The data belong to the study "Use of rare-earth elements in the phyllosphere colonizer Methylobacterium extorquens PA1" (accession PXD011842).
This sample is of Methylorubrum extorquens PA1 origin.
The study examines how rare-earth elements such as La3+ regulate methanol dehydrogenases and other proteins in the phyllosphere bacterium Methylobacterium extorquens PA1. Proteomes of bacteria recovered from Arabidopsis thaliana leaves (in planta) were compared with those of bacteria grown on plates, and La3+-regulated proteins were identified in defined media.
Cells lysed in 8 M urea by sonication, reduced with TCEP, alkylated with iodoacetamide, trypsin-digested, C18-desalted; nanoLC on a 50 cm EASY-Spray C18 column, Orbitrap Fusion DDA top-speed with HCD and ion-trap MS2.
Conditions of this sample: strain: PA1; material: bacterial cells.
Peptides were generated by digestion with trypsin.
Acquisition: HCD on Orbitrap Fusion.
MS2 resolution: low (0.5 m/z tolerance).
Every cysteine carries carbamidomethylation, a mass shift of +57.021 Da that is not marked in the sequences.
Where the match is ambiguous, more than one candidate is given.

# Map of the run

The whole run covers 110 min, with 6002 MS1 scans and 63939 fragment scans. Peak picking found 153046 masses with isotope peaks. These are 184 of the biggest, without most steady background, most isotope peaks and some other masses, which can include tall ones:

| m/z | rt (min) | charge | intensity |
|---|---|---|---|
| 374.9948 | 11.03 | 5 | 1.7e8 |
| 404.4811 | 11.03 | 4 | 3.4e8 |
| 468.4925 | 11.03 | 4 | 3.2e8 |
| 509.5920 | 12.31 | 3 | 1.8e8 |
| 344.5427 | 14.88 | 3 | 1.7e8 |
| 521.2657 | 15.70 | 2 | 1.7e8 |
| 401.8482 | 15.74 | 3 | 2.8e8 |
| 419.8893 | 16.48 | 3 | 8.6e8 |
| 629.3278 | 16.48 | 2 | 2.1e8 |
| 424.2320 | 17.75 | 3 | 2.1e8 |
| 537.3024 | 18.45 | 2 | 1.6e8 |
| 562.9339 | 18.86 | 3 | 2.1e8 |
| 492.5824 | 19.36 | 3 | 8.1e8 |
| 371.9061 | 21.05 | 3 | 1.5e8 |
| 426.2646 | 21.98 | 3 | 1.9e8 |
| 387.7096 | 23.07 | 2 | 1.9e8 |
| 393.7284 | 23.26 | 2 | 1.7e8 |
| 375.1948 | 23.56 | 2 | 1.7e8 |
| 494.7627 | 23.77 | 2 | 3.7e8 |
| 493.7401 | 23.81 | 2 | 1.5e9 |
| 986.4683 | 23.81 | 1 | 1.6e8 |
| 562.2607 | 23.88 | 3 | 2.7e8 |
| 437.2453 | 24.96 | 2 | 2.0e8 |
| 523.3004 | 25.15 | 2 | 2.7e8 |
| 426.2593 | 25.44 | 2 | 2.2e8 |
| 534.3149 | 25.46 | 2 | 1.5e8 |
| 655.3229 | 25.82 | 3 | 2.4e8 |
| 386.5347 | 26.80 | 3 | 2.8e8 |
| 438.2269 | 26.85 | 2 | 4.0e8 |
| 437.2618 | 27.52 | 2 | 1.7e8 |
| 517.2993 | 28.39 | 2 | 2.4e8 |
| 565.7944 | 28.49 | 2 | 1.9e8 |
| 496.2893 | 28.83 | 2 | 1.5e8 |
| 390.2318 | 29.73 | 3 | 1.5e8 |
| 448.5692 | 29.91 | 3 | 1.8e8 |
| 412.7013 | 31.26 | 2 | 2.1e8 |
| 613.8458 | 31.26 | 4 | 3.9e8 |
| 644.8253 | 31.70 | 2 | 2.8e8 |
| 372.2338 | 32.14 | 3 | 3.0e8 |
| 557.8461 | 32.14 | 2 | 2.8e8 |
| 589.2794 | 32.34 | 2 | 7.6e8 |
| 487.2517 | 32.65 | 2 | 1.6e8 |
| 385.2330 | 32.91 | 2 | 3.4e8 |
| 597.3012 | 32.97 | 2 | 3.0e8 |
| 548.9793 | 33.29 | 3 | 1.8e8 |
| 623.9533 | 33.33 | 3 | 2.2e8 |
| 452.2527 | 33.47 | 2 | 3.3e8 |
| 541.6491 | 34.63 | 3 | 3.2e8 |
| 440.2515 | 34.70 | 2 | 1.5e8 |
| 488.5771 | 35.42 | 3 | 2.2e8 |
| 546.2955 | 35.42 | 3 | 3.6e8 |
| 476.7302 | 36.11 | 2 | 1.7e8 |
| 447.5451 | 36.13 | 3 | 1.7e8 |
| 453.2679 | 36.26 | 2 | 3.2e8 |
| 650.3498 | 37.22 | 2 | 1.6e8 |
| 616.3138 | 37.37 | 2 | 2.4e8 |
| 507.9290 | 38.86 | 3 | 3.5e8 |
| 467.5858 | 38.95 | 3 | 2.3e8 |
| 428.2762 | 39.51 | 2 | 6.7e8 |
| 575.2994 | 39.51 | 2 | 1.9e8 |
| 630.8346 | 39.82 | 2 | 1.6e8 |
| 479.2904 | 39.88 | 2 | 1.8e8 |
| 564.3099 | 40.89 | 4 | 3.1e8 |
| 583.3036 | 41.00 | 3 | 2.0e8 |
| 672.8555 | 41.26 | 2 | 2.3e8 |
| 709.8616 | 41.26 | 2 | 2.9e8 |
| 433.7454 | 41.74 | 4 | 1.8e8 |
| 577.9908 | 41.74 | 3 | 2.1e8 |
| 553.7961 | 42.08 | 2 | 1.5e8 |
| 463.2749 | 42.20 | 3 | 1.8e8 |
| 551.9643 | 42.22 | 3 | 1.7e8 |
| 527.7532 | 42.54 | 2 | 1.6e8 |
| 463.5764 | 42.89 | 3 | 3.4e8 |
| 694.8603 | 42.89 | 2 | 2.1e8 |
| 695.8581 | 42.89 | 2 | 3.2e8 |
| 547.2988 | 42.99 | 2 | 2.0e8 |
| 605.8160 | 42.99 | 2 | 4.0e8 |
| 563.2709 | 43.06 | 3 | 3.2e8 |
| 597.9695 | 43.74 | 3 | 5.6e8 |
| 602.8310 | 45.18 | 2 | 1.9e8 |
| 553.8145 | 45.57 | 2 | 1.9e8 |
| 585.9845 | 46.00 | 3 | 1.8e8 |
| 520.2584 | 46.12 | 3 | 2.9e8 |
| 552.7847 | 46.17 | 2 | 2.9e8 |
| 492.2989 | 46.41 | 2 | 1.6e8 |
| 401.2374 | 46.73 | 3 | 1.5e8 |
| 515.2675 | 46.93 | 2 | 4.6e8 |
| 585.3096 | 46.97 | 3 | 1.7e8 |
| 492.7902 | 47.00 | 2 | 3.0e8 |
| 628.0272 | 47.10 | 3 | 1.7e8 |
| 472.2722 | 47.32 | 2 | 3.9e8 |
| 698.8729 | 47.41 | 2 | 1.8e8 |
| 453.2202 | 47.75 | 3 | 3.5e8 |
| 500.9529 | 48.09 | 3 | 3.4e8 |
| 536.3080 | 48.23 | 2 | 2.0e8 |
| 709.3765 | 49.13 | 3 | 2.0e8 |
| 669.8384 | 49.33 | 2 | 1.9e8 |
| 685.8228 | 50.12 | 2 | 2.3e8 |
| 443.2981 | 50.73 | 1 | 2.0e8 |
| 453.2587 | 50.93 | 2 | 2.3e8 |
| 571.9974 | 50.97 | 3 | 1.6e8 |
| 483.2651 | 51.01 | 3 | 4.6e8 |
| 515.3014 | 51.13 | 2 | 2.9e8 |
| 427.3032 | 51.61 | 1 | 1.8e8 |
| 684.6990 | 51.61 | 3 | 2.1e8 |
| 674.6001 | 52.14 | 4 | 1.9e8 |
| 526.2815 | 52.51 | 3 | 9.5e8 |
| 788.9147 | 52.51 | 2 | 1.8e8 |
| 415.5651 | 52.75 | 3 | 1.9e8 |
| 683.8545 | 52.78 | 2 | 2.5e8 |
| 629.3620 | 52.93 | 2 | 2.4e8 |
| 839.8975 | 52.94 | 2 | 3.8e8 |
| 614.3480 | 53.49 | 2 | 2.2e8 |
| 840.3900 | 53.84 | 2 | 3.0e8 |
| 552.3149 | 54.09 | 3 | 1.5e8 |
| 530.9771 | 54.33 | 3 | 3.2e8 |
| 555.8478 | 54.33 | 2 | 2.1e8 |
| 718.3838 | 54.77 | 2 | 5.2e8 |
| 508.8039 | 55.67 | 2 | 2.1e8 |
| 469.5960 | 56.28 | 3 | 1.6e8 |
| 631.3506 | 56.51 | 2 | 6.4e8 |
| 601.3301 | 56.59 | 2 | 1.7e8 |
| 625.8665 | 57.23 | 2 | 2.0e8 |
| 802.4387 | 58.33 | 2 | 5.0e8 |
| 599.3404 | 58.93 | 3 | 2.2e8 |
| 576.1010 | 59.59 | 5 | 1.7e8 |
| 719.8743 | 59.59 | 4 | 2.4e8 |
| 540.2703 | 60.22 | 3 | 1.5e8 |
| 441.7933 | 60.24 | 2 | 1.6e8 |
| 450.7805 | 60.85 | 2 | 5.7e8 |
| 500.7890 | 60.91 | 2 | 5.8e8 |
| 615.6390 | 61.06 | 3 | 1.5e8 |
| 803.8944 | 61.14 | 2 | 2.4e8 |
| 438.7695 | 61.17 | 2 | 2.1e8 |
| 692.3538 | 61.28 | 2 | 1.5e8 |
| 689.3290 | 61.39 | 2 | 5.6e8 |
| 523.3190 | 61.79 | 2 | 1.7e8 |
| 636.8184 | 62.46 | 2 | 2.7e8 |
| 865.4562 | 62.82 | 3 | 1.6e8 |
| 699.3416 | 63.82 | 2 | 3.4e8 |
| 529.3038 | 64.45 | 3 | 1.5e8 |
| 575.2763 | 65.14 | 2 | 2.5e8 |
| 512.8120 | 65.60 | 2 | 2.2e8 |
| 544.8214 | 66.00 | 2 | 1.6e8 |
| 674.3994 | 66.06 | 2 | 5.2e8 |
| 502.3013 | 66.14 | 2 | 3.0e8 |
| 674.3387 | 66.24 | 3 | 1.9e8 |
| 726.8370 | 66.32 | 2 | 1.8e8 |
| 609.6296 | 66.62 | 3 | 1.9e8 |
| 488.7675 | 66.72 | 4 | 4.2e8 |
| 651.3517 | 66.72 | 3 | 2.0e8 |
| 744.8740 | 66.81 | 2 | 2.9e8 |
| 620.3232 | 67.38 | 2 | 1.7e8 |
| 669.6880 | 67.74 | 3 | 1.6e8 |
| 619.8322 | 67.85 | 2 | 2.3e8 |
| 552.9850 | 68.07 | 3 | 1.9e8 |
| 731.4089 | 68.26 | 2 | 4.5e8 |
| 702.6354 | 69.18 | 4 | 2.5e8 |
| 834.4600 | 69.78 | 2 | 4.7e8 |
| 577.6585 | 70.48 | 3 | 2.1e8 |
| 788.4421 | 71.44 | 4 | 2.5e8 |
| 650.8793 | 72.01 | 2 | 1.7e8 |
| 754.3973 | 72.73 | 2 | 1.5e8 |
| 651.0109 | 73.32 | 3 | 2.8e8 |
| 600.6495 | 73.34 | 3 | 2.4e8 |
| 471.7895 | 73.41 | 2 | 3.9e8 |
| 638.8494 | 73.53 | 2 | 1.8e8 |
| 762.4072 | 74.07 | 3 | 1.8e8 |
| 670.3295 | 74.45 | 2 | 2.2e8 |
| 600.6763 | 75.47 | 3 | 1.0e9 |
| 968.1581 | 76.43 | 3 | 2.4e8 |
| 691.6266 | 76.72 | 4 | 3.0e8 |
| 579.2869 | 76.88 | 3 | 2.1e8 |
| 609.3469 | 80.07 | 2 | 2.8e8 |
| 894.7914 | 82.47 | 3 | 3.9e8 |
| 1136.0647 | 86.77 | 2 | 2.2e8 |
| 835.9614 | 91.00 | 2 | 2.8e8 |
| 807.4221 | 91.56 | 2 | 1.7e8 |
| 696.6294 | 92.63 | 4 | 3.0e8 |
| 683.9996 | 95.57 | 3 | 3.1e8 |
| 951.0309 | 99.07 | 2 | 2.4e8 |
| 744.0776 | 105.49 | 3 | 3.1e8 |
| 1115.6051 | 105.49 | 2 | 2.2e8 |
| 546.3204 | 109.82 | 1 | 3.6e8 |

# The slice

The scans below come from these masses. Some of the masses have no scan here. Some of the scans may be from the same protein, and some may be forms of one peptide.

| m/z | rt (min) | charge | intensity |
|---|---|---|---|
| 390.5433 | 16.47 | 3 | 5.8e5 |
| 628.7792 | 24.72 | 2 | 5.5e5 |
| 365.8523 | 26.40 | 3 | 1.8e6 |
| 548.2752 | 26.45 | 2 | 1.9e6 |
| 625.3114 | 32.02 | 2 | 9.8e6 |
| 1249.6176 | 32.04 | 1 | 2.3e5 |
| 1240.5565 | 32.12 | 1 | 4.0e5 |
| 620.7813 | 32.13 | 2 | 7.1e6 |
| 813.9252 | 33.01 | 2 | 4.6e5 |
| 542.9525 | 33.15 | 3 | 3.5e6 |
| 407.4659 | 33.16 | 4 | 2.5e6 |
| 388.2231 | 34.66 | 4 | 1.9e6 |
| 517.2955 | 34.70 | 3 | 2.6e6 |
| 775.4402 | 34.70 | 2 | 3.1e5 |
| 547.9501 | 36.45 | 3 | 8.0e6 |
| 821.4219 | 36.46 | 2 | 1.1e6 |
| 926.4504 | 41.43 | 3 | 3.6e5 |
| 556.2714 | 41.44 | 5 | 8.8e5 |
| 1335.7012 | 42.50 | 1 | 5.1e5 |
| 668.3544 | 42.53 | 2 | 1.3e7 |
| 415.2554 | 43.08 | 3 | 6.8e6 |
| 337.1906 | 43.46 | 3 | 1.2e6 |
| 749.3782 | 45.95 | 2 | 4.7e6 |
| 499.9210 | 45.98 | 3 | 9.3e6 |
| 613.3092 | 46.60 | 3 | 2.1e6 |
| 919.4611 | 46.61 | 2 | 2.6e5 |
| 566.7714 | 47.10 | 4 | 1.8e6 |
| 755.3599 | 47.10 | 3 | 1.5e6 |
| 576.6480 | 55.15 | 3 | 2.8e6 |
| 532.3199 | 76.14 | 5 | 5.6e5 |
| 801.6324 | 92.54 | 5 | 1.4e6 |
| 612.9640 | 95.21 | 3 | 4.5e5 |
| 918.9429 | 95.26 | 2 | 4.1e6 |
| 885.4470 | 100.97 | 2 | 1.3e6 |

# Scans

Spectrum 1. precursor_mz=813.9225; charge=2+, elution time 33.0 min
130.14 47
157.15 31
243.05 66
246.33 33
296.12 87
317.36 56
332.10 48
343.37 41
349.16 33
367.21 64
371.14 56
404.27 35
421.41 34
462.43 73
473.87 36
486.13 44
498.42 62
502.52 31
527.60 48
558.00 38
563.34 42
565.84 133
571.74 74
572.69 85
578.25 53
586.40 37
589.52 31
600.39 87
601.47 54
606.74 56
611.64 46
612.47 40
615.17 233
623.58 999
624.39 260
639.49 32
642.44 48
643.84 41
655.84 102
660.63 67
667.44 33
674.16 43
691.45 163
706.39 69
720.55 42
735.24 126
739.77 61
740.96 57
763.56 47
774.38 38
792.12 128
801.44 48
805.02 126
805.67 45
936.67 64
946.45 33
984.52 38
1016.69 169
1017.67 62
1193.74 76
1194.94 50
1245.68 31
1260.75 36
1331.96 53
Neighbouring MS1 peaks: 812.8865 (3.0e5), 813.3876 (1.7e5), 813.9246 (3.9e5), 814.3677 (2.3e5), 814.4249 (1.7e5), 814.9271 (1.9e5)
Marked peaks:
130.14  y1-NH3
246.33  y2
296.12  b3
317.36  y3
349.16  b4-H2O
367.21  b4
498.42  b5
502.52  y5
655.84  b12^2
691.45  b13^2
735.24  y13^2
763.56  y14^2
805.02  parent-H2O^2
1016.69  y9
1017.67  y9 iso1
1260.75  y11
1331.96  y12
Candidate: TGHAMLHTLYGQAVK [0.99]

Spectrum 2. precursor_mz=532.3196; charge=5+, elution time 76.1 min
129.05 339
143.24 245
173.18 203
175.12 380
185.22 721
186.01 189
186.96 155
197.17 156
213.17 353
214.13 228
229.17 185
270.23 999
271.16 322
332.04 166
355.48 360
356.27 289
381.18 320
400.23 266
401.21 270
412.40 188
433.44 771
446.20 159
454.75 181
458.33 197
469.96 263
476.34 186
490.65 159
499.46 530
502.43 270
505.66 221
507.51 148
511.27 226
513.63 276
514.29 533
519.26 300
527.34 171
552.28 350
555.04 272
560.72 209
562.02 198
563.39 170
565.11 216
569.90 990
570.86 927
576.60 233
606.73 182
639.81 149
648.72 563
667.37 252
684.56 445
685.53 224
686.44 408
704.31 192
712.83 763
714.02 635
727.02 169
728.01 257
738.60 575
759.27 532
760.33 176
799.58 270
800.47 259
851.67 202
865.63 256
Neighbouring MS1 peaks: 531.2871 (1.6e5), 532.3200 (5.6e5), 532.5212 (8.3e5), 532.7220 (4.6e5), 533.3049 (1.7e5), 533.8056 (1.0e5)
Marked peaks:
175.12  y1
185.22  a2
213.17  b2
270.23  b3
499.46  y4
648.72  y12^2
684.56  y6
685.53  y6 iso1
712.83  y13^2
799.58  y7
865.63  a9
Candidate: VIGLPGDKIQVIEGVLNIN[+0.9840]GKPVKR [0.95]

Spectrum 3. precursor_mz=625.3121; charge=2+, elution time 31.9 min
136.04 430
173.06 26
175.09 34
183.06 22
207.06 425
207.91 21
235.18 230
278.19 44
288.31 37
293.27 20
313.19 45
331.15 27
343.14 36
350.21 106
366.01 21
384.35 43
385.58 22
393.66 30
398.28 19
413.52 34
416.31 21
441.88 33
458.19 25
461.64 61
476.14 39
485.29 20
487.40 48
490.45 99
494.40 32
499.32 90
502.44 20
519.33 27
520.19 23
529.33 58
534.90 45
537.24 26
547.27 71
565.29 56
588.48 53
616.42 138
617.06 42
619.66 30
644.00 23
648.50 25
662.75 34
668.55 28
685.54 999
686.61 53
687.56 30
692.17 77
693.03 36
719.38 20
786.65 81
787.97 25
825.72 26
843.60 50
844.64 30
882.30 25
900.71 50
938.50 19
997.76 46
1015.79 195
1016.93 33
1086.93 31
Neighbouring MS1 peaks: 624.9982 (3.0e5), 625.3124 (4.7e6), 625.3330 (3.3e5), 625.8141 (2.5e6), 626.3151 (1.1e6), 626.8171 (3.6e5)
Marked peaks:
175.09  y1
207.06  a2
235.18  b2
288.31  y2
350.21  b3
398.28  y3-H2O
416.31  y3
487.40  y4
499.32  y10-H2O^2
547.27  b6-H2O
565.29  b6
588.48  y5
616.42  parent-H2O^2
668.55  y6-NH3
685.54  y6
686.61  y6 iso1
786.65  y7
843.60  y8
844.64  y8 iso1
900.71  y9
1015.79  y10
1016.93  y10 iso1
Candidate: YADGGTPTAQLR [0.99]

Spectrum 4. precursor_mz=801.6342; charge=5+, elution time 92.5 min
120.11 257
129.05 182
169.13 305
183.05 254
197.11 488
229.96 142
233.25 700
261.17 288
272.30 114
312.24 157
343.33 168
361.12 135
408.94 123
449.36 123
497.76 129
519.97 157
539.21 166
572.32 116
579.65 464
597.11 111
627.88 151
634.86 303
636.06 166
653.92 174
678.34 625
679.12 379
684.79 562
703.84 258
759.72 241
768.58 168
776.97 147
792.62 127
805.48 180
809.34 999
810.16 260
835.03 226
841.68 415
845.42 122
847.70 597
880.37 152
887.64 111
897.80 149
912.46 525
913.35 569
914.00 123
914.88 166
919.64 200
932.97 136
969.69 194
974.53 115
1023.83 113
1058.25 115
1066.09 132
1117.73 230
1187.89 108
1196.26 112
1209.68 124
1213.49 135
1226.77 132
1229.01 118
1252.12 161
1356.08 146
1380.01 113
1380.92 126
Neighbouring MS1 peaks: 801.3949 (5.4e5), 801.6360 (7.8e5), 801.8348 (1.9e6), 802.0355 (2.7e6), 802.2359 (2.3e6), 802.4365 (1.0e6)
Marked peaks:
120.11  imm. F
129.05  y1-H2O
233.25  a2
261.17  b2
361.12  y3
579.65  b11^2 or y10^2
678.34  y12^2
684.79  b13^2
776.97  y21^3
809.34  y22^3
912.46  y25^3
1213.49  y22^2
Candidate: IFAGVDVTKEPIPVLPTVHYNMGGIPTNFHGEVLTLK [0.90]

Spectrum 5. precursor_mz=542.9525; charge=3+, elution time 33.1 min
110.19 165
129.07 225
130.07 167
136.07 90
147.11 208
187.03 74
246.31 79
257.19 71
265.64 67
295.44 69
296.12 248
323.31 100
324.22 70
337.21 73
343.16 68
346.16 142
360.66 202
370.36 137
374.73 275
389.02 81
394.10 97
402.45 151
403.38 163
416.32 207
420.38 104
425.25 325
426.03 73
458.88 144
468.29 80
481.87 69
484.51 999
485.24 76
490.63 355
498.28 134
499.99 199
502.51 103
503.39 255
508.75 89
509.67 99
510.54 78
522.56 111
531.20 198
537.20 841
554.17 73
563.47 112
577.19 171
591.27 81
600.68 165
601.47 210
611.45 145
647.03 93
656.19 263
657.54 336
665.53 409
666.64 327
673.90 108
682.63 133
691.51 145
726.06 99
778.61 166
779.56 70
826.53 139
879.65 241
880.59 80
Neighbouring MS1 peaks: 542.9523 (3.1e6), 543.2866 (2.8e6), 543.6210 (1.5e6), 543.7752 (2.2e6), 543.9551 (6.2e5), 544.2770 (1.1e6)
The same neutral mass as scan 1, in a different charge state and at about the same time. Recurring here: that scan's b5, b12^2, b13^2, y2 and y5.
Marked peaks:
110.19  imm. H
136.07  imm. Y
147.11  y1
246.31  y2
374.73  b7^2
416.32  b8-H2O^2
425.25  b8^2
481.87  b9^2
490.63  y13^3
498.28  b5
502.51  y5
537.20  parent-H2O^3
563.47  b10^2
611.45  b6
647.03  b12-H2O^2
656.19  b12^2
657.54  y12-H2O^2
665.53  y6
682.63  b13-H2O^2
691.51  b13^2
778.61  y7
779.56  y7 iso1
879.65  y8
880.59  y8 iso1
Candidate: TGHAMLHTLYGQAVK [0.99]

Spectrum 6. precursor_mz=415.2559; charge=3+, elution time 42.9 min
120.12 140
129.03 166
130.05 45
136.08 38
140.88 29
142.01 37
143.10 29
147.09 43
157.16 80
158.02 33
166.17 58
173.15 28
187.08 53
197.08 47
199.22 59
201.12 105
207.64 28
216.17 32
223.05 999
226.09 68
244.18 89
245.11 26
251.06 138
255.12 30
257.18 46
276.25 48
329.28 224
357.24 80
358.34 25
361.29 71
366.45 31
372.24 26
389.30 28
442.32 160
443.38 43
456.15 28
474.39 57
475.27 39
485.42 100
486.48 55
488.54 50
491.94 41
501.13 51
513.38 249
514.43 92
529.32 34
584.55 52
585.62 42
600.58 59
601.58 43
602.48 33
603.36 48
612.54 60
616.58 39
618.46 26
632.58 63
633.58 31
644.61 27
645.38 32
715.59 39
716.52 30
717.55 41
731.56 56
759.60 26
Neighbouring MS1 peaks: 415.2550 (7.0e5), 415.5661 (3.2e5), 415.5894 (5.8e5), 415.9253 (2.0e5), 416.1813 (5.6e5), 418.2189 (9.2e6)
Marked peaks:
120.12  imm. F
147.09  y1
244.18  y2
257.18  b5^2
329.28  b3
442.32  b4
443.38  b4 iso1
485.42  y4
513.38  b5
514.43  b5 iso1
632.58  y5
633.58  y5 iso1
731.56  y6
Candidate: RGDIAVFKLPK [0.99]

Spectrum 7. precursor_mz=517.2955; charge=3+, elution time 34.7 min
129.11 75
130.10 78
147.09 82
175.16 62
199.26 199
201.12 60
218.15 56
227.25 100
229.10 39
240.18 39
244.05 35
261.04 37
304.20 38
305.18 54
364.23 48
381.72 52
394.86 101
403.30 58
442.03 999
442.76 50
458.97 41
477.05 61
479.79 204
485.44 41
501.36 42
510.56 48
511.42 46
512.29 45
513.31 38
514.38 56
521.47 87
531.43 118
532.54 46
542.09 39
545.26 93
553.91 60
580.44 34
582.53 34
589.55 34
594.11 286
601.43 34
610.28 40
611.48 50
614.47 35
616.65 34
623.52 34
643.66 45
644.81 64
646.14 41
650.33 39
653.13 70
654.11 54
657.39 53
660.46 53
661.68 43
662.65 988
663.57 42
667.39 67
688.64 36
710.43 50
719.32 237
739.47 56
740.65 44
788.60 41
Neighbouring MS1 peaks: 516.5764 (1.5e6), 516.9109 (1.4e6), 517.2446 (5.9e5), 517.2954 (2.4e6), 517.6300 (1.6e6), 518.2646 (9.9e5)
Marked peaks:
147.09  y1
199.26  a2
218.15  y2
227.25  b2
305.18  y3
364.23  b3
394.86  y8^2
442.03  y12^3
479.79  y13^3
521.47  y5
594.11  y11^2
662.65  y12^2
719.32  y13^2
Candidate: ILHERLPGISESAK [0.99]

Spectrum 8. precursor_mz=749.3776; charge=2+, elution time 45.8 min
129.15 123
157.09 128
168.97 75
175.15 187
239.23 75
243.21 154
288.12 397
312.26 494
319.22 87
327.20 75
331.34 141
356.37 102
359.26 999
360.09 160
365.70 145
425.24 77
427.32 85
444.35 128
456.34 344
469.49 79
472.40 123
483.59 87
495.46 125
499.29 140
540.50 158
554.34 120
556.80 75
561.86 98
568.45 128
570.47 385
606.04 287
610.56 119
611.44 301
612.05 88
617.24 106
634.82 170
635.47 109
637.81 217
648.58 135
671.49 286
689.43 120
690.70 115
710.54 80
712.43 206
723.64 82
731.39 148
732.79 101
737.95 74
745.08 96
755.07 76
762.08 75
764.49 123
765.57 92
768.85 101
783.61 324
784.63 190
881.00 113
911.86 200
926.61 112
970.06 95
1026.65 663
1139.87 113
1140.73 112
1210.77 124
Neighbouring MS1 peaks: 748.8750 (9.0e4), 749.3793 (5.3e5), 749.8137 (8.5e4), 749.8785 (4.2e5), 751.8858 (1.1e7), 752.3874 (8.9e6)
Marked peaks:
129.15  a2
157.09  b2
175.15  y1
288.12  b3
312.26  y2
331.34  a4
359.26  b4
360.09  b4 iso1
425.24  y3
444.35  a5
456.34  y8^2
472.40  b5
554.34  y4
570.47  y10^2
606.04  y11^2
611.44  y5
671.49  y12^2
712.43  y6
783.61  y7
784.63  y7 iso1
926.61  b10-H2O
1026.65  y9
1139.87  y10
1210.77  y11
Candidate: GVMAIDQATGEIHR [0.99]

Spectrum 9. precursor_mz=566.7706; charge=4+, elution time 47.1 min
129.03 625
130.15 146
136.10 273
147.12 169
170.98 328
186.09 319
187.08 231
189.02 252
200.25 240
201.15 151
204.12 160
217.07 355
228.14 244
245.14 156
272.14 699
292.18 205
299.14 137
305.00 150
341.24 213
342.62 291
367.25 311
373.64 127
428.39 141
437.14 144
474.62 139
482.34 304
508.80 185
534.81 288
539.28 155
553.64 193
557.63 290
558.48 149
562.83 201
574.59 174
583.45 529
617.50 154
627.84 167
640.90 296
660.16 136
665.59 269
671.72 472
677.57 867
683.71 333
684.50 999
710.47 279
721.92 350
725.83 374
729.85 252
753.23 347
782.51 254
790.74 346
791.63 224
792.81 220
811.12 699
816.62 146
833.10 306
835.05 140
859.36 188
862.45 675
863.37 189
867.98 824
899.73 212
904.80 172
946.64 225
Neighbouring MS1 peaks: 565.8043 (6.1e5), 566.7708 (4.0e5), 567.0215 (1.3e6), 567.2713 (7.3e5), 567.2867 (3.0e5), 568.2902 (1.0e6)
Marked peaks:
136.10  imm. Y
147.12  y1
204.12  y2
217.07  b2
367.25  y3
482.34  y4
583.45  y5
665.59  y12^2
683.71  y18^3
684.50  y6
721.92  y19^3
725.83  b13^2
790.74  b14^2
811.12  y14^2
Candidate: TDEGKIYQRPFGGMTTDYGK [0.99]

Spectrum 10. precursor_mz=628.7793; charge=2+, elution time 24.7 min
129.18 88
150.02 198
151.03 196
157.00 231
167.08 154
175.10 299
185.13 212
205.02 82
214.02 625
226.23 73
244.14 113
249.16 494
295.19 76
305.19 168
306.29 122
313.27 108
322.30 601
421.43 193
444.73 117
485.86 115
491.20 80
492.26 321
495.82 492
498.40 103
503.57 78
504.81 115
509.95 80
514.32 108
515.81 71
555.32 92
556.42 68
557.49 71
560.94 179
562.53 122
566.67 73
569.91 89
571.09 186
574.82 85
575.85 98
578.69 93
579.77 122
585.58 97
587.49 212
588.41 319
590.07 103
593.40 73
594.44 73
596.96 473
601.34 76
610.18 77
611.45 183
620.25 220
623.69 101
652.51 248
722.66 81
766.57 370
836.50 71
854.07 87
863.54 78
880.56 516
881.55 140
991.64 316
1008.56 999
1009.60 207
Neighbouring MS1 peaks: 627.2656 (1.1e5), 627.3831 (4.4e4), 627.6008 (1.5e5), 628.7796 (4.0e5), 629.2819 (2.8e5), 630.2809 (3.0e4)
Marked peaks:
175.10  y1
249.16  b2
305.19  y2-NH3
322.30  y2
421.43  y3
491.20  b4
492.26  y4
504.81  y8^2
578.69  y9^2
652.51  y5
766.57  y6
836.50  b7
863.54  y7-NH3
880.56  y7
881.55  y7 iso1
1008.56  y8
1009.60  y8 iso1
Candidate: TM[+15.9949]QNNCAVFR [0.99]

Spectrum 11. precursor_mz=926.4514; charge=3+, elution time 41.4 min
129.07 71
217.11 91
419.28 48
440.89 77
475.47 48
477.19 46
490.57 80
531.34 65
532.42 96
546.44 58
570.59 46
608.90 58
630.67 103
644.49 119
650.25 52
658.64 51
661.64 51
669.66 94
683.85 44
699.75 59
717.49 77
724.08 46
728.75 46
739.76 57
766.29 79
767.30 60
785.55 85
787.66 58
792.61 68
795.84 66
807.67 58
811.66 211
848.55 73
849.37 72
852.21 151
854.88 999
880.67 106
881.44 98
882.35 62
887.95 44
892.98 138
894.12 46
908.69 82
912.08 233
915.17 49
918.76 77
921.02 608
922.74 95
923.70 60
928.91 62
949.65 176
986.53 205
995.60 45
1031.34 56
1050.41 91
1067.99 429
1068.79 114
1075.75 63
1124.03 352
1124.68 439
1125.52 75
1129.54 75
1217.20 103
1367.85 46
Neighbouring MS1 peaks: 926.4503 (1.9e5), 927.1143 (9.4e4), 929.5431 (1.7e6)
Relative to scan 9, the neutral mass is about 513.28 Da heavier. The peaks in common include that scan's b2. Shifted by that mass, divided by the ion's charge: scan 9's y2 to 717.49 (y7 here), y3 to 880.67 (y8 here), y4 to 995.60 (y9 here), y14^2 to 1067.99 (y19^2 here), y18^3 to 854.88 (y23^3 here).
Marked peaks:
217.11  b2
440.89  y8^2
475.47  y4
531.34  b5
532.42  y5
546.44  b9^2
644.49  b6
717.49  y7
807.67  b7
811.66  y22^3
854.88  y23^3
880.67  y8
892.98  y24^3
949.65  b17^2
995.60  y9
1031.34  b18^2
1067.99  y19^2
1367.85  y13-H2O
Candidate: TDEGKIYQRPFGGMTTDYGKGTAQR [0.90]

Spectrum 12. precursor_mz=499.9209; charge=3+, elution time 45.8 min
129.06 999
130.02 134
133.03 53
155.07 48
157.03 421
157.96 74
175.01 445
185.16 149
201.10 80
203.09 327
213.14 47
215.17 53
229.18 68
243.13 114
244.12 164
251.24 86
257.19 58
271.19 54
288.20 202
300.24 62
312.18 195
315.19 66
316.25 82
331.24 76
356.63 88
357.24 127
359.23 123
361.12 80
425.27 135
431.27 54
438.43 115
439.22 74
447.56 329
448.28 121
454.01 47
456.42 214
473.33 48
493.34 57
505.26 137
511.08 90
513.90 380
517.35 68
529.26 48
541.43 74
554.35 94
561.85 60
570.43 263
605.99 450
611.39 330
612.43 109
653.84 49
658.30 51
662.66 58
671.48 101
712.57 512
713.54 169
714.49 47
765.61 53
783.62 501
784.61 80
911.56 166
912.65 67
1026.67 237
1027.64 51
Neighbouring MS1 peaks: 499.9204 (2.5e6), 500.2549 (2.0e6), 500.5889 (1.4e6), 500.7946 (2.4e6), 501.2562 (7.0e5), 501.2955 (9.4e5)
The same neutral mass as scan 8, at another charge and at about the same time. Recurring here: scan 8's y5, y6, y7, y8^2, y9, y10^2, y11^2 and y12^2.
Marked peaks:
129.06  a2
175.01  y1
213.14  y3^2
288.20  b3
312.18  y2
331.24  a4
359.23  b4
425.27  y3
456.42  y8^2
513.90  y9^2
554.35  y4
570.43  y10^2
605.99  y11^2
611.39  y5
612.43  y5 iso1
671.48  y12^2
712.57  y6
713.54  y6 iso1
783.62  y7
784.61  y7 iso1
911.56  y8
912.65  y8 iso1
1026.67  y9
1027.64  y9 iso1
Candidate: GVMAIDQATGEIHR [0.99]

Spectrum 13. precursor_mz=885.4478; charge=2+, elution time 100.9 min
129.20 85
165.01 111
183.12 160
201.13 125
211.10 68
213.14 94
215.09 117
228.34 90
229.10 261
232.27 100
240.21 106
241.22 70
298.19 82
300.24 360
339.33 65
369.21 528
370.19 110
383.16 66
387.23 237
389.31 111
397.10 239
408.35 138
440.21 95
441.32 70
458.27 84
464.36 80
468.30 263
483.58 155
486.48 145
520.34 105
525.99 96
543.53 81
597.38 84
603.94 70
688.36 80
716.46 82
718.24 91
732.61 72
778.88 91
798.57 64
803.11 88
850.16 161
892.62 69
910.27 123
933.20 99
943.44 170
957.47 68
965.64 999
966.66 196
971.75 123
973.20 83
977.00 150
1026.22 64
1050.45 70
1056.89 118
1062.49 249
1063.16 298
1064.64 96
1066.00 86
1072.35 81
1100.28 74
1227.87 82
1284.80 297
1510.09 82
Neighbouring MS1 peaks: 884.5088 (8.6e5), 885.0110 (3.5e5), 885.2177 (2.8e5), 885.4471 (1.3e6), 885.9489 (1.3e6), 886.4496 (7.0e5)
Marked peaks:
201.13  a2
211.10  b2-H2O
229.10  b2
232.27  y2
300.24  b3
369.21  b4-H2O
370.19  b4-H2O iso1
387.23  b4
458.27  a5
468.30  b5-H2O
483.58  y8^2
486.48  b5
543.53  b6
688.36  b7-H2O
965.64  y8
966.66  y8 iso1
1064.64  y9
1227.87  y10
1284.80  y11
Candidate: DLASVGYVPFENFVGR [0.99]

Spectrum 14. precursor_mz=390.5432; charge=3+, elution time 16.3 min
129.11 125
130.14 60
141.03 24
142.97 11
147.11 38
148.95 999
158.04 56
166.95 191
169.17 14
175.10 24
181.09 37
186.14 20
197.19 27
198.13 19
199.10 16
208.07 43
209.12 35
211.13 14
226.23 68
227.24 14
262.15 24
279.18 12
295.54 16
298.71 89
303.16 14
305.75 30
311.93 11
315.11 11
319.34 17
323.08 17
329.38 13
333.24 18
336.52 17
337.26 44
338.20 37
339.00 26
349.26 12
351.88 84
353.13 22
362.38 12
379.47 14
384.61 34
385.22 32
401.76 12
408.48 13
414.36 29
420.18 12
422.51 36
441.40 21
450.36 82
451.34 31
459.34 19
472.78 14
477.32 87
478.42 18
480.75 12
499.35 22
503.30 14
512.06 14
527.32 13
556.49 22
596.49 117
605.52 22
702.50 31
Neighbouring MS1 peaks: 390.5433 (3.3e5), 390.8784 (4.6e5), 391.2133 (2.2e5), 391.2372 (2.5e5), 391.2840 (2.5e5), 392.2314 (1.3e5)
Marked peaks:
129.11  y1-H2O
147.11  y1
226.23  b2
262.15  y2
337.26  b3-H2O
351.88  y7^2
450.36  b4-H2O
477.32  y5
478.42  y5 iso1
605.52  y6
702.50  y7
Candidate: QPELPKGSADK [0.99]

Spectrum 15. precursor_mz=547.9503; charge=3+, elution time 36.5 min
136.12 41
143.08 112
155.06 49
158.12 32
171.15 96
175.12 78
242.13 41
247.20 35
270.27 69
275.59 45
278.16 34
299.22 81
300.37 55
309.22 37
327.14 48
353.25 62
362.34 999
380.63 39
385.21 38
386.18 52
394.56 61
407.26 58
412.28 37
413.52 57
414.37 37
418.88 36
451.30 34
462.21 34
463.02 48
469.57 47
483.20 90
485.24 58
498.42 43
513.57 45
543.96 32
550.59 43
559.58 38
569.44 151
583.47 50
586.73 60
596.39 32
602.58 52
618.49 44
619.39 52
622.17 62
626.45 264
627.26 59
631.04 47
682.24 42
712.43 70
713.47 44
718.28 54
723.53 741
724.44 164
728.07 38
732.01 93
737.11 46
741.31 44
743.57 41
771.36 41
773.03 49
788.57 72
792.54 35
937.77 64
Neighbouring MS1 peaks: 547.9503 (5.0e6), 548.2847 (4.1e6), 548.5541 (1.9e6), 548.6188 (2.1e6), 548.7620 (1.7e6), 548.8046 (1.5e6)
Marked peaks:
136.12  imm. Y
143.08  a2
171.15  b2
175.12  y1
299.22  b3
362.34  y7^2
418.88  y8^2
462.21  b4
569.44  y5
626.45  y6
627.26  y6 iso1
723.53  y7
724.44  y7 iso1
937.77  y9
Candidate: VAQYNETLPGGVTHR [0.99]

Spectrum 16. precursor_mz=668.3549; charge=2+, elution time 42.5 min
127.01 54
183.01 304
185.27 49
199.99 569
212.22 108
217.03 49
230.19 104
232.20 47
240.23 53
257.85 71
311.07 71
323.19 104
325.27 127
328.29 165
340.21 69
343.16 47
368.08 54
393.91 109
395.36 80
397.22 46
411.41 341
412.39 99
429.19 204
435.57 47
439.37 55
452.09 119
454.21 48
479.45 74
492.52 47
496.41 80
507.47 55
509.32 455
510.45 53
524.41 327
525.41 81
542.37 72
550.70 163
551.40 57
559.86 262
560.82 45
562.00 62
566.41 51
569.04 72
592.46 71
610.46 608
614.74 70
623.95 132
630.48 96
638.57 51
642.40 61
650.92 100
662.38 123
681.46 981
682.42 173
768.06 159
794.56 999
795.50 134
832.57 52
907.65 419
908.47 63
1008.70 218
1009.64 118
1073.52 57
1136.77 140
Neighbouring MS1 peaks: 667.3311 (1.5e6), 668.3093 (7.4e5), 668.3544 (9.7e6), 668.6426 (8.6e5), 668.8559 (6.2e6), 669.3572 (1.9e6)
Marked peaks:
232.20  y2
328.29  b3
395.36  y3
411.41  b4-H2O
429.19  b4
509.32  y5
510.45  y5 iso1
524.41  b5-H2O
542.37  b5
569.04  y11^2
592.46  y6-H2O
610.46  y6
623.95  y12-H2O^2
638.57  b6-NH3
681.46  y7
682.42  y7 iso1
794.56  y8
795.50  y8 iso1
907.65  y9
908.47  y9 iso1
1008.70  y10
1009.64  y10 iso1
1136.77  y11
Candidate: AQQTILATGGYGR [0.99]

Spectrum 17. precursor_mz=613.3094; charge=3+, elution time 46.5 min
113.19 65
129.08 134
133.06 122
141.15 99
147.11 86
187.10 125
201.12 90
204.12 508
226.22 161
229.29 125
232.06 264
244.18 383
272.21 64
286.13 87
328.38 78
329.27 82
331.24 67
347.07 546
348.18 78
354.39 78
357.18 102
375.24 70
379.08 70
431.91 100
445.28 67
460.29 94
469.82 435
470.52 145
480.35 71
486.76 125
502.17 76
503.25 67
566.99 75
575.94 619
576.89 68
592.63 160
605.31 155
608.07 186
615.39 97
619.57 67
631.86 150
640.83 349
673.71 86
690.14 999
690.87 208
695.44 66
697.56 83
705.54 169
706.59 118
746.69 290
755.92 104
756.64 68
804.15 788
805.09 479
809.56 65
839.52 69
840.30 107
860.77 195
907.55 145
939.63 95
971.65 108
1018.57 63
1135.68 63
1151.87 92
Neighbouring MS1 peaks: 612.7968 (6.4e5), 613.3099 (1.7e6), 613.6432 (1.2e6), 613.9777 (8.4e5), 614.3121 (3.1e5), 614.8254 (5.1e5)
Marked peaks:
129.08  y1-H2O
133.06  a1
147.11  y1
204.12  a2
226.22  y2-H2O
232.06  b2
244.18  y2
347.07  b3
357.18  y3
460.29  b4 or y12^3
469.82  y8^2
566.99  y10-H2O^2
575.94  y10^2
640.83  y11^2
690.14  y12^2
746.69  y13^2
804.15  y14^2
839.52  y15^2
Candidate: CADIVEPDARQPELPK [0.99]

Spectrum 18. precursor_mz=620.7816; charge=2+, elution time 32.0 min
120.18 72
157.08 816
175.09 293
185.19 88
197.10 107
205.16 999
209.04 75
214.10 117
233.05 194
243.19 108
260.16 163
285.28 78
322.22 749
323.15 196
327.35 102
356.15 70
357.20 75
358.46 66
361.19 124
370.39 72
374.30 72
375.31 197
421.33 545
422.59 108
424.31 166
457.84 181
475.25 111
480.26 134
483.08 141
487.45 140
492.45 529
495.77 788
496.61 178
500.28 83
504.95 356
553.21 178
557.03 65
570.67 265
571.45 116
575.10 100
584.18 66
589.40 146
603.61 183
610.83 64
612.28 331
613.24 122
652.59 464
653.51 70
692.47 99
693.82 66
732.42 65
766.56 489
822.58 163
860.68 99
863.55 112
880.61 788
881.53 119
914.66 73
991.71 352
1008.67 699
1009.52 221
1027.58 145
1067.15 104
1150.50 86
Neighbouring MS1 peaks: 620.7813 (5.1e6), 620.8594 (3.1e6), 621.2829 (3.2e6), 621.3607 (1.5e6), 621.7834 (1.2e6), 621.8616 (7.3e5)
Relative to scan 10, the neutral mass is about 16.00 Da lighter. Recurring here: that scan's y2, y3, y4, y5, y6, y7, y8 and y8^2. Shifted by that mass, divided by the ion's charge: that scan's b2 to 233.05, b4 to 475.25, y9^2 to 570.67.
Marked peaks:
120.18  imm. F
175.09  y1
205.16  a2
233.05  b2
322.22  y2
361.19  b3
421.33  y3
475.25  b4
492.45  y4
504.95  y8^2
570.67  y9^2
589.40  b5
652.59  y5
653.51  y5 iso1
732.42  b6-NH3
766.56  y6
863.55  y7-NH3
880.61  y7
881.53  y7 iso1
1008.67  y8
1009.52  y8 iso1
Candidate: TMQNNCAVFR [0.99]

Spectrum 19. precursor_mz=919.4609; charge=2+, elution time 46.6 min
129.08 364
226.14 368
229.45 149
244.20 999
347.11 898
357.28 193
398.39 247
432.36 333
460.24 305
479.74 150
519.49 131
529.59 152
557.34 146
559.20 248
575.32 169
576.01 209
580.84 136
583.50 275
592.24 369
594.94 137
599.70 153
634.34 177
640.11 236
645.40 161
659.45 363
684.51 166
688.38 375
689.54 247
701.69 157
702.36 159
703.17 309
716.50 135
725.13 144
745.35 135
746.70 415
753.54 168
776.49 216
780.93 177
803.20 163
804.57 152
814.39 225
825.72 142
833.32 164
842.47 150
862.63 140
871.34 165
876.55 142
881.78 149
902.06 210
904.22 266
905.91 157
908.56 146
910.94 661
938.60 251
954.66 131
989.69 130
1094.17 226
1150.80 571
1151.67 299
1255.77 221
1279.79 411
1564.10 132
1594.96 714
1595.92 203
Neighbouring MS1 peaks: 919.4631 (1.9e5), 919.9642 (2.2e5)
The same neutral mass as scan 17, in a different charge state and at about the same time. Recurring here: that scan's b3, y2, y3, y10^2 and y13^2.
Marked peaks:
129.08  y1-H2O
226.14  y2-H2O
244.20  y2
347.11  b3
357.28  y3
460.24  b4
559.20  b5
576.01  y10^2
583.50  y5
688.38  b6
746.70  y13^2
910.94  parent-H2O^2
938.60  y8
1150.80  y10
1151.67  y10 iso1
1255.77  b11
1279.79  y11
1594.96  b14
1595.92  b14 iso1
Candidate: CADIVEPDARQPELPK [0.99]

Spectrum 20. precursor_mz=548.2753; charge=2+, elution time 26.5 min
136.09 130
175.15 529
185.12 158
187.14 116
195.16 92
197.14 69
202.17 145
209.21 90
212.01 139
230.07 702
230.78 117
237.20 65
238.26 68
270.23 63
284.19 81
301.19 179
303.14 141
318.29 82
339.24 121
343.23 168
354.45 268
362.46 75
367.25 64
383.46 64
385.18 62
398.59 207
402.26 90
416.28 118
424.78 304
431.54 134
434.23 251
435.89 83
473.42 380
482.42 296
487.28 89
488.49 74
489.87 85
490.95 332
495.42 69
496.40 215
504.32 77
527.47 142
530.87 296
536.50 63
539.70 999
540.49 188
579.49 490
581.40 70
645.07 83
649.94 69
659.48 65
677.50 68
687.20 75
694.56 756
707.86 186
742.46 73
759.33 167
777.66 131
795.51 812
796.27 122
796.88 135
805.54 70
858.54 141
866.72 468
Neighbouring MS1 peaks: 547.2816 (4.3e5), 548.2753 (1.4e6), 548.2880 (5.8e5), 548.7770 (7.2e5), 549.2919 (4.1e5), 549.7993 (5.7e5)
Marked peaks:
136.09  imm. Y
175.15  y1
202.17  a2
212.01  b2-H2O
230.07  b2
284.19  b3-NH3
301.19  b3
303.14  y2
385.18  b4-NH3
402.26  b4
416.28  y3
490.95  y8^2
539.70  parent-H2O^2
579.49  y4
677.50  y5-NH3
694.56  y5
795.51  y6
866.72  y7
Candidate: DNATDYIKR [0.99]

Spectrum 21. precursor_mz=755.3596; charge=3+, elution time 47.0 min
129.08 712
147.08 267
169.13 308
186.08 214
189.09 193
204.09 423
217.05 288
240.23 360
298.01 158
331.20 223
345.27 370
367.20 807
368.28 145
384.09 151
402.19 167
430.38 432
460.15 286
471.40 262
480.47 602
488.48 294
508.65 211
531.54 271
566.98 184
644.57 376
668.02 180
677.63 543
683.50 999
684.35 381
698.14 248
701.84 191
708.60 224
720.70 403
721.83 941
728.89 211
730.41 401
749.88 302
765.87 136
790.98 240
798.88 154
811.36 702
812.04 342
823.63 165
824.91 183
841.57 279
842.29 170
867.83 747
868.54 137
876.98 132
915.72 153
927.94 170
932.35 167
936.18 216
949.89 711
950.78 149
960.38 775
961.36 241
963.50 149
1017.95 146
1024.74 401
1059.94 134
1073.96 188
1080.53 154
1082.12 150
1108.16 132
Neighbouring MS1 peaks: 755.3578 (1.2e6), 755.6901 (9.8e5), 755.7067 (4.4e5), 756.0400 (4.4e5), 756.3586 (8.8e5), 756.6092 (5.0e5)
Same neutral mass as scan 9, at another charge and at about the same time. Recurring here: that scan's b14^2, y1, y2, y3, y6, y14^2, y18^3 and y19^3.
Marked peaks:
129.08  y1-H2O
147.08  y1
186.08  y2-H2O
189.09  a2
204.09  y2
217.05  b2
367.20  y3
368.28  y3 iso1
683.50  y18^3
684.35  y6
721.83  y19^3
790.98  b14^2
811.36  y14^2
841.57  b15^2
867.83  y15^2
949.89  b17^2
960.38  y17^2
1024.74  y18^2
1059.94  b19^2
1082.12  y19^2
Candidate: TDEGKIYQRPFGGMTTDYGK [0.99]

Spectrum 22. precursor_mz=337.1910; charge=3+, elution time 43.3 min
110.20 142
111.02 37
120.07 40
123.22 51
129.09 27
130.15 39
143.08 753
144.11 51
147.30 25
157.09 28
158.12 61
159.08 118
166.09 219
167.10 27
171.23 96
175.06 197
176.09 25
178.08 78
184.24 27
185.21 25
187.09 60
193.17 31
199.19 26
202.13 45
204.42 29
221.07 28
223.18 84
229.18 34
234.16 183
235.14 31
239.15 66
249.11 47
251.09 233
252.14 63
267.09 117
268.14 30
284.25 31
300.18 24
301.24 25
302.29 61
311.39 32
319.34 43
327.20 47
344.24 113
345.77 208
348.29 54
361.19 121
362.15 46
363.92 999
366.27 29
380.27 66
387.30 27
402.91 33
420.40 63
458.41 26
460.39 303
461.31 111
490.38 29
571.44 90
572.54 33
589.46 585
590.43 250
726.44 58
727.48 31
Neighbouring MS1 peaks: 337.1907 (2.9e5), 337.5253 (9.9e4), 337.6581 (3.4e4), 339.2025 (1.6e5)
Marked peaks:
110.20  imm. H
143.08  a2
159.08  imm. W
171.23  b2
175.06  y1
284.25  b3
344.24  y2-NH3
361.19  y2
363.92  y5^2
460.39  y3
461.31  y3 iso1
571.44  y4-H2O
572.54  y4-H2O iso1
589.46  y4
590.43  y4 iso1
726.44  y5
727.48  y5 iso1
Candidate: GLIHEVWR [0.99]

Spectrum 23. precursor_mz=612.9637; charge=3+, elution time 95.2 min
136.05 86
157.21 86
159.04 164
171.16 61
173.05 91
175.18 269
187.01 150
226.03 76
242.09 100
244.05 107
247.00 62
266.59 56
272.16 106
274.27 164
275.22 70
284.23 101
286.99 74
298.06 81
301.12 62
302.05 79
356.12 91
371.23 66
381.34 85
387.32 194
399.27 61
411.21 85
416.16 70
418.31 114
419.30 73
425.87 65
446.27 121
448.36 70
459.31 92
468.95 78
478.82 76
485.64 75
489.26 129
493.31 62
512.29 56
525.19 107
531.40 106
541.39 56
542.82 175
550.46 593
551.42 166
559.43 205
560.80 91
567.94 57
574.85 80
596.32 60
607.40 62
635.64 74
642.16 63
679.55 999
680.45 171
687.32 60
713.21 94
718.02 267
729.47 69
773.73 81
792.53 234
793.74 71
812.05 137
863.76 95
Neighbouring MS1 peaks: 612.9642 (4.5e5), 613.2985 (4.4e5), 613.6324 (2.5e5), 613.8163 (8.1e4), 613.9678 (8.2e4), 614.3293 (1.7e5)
Marked peaks:
136.05  imm. Y
157.21  y1-H2O
159.04  imm. W
175.18  y1
242.09  b3-H2O
274.27  y2
387.32  y3
418.31  a4
446.27  b4
478.82  b9-H2O^2
541.39  b5-H2O
550.46  y4
551.42  y4 iso1
559.43  b5
679.55  y5
680.45  y5 iso1
792.53  y6
Candidate: GSDWLGDQDAIEYLVR [0.99]

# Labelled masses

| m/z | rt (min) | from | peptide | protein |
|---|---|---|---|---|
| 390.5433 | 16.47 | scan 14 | QPELPKGSADK | Succinate dehydrogenase flavoprotein subunit (A0AAX3WE90) |
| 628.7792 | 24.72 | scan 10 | TM[+15.9949]QNNCAVFR | Succinate dehydrogenase flavoprotein subunit (A0AAX3WE90) |
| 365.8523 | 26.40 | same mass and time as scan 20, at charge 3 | DNATDYIKR | lepB |
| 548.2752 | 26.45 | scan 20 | DNATDYIKR | lepB |
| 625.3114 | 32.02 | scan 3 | YADGGTPTAQLR | Succinate dehydrogenase flavoprotein subunit (A0AAX3WE90) |
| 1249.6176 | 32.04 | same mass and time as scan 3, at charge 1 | YADGGTPTAQLR | Succinate dehydrogenase flavoprotein subunit (A0AAX3WE90) |
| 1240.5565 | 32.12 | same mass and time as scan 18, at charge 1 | TMQNNCAVFR | Succinate dehydrogenase flavoprotein subunit (A0AAX3WE90) |
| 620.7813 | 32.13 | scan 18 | TMQNNCAVFR | Succinate dehydrogenase flavoprotein subunit (A0AAX3WE90) |
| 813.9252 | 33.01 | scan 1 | TGHAMLHTLYGQAVK | Succinate dehydrogenase flavoprotein subunit (A0AAX3WE90) |
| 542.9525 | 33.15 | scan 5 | TGHAMLHTLYGQAVK | Succinate dehydrogenase flavoprotein subunit (A0AAX3WE90) |
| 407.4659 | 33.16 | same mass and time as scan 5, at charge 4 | TGHAMLHTLYGQAVK | Succinate dehydrogenase flavoprotein subunit (A0AAX3WE90) |
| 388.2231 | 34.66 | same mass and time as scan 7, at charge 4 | ILHERLPGISESAK | Succinate dehydrogenase flavoprotein subunit (A0AAX3WE90) |
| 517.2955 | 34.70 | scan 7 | ILHERLPGISESAK | Succinate dehydrogenase flavoprotein subunit (A0AAX3WE90) |
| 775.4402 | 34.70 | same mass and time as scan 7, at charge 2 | ILHERLPGISESAK | Succinate dehydrogenase flavoprotein subunit (A0AAX3WE90) |
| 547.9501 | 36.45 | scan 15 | VAQYNETLPGGVTHR | lepB |
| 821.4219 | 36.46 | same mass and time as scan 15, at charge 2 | VAQYNETLPGGVTHR | lepB |
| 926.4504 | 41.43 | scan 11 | TDEGKIYQRPFGGMTTDYGKGTAQR | Succinate dehydrogenase flavoprotein subunit (A0AAX3WE90) |
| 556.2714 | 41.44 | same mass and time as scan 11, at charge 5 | TDEGKIYQRPFGGMTTDYGKGTAQR | Succinate dehydrogenase flavoprotein subunit (A0AAX3WE90) |
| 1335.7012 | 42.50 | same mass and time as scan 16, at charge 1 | AQQTILATGGYGR | Succinate dehydrogenase flavoprotein subunit (A0AAX3WE90) |
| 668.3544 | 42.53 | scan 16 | AQQTILATGGYGR | Succinate dehydrogenase flavoprotein subunit (A0AAX3WE90) |
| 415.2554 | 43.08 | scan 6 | RGDIAVFKLPK | lepB |
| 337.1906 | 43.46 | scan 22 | GLIHEVWR | Succinate dehydrogenase flavoprotein subunit (A0AAX3WE90) |
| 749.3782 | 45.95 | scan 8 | GVMAIDQATGEIHR | Succinate dehydrogenase flavoprotein subunit (A0AAX3WE90) |
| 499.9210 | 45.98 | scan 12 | GVMAIDQATGEIHR | Succinate dehydrogenase flavoprotein subunit (A0AAX3WE90) |
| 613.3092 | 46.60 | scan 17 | CADIVEPDARQPELPK | Succinate dehydrogenase flavoprotein subunit (A0AAX3WE90) |
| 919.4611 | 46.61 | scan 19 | CADIVEPDARQPELPK | Succinate dehydrogenase flavoprotein subunit (A0AAX3WE90) |
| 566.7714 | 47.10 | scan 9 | TDEGKIYQRPFGGMTTDYGK | Succinate dehydrogenase flavoprotein subunit (A0AAX3WE90) |
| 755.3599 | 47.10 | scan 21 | TDEGKIYQRPFGGMTTDYGK | Succinate dehydrogenase flavoprotein subunit (A0AAX3WE90) |
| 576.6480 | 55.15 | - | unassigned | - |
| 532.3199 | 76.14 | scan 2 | VIGLPGDKIQVIEGVLNIN[+0.9840]GKPVKR | lepB |
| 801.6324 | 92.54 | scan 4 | IFAGVDVTKEPIPVLPTVHYNMGGIPTNFHGEVLTLK | Succinate dehydrogenase flavoprotein subunit (A0AAX3WE90) |
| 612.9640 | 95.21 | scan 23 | GSDWLGDQDAIEYLVR | Succinate dehydrogenase flavoprotein subunit (A0AAX3WE90) |
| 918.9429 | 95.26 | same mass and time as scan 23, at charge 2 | GSDWLGDQDAIEYLVR | Succinate dehydrogenase flavoprotein subunit (A0AAX3WE90) |
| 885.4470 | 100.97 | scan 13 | DLASVGYVPFENFVGR | lepB |

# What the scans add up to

- Scans 1, 3, 4, 5, 7, 8, 9, 10, 11, 12, 14, 16, 17, 18, 19, 21, 22 and 23: 13 peptides of Succinate dehydrogenase flavoprotein subunit (KEC54_20315, A0AAX3WE90, Methylorubrum extorquens). These scans cover residues 87-102, 121-145, 153-167, 191-204, 207-219, 333-383, 430-450, 460-471, 477-486 and 496-503 of its 605 residues.
- Scans 2, 6, 13, 15 and 20: 5 peptides of Signal peptidase I (lepB, A0AAX3WNU3, Methylorubrum extorquens). These scans cover residues 104-148, 166-180 and 219-234 of its 268 residues.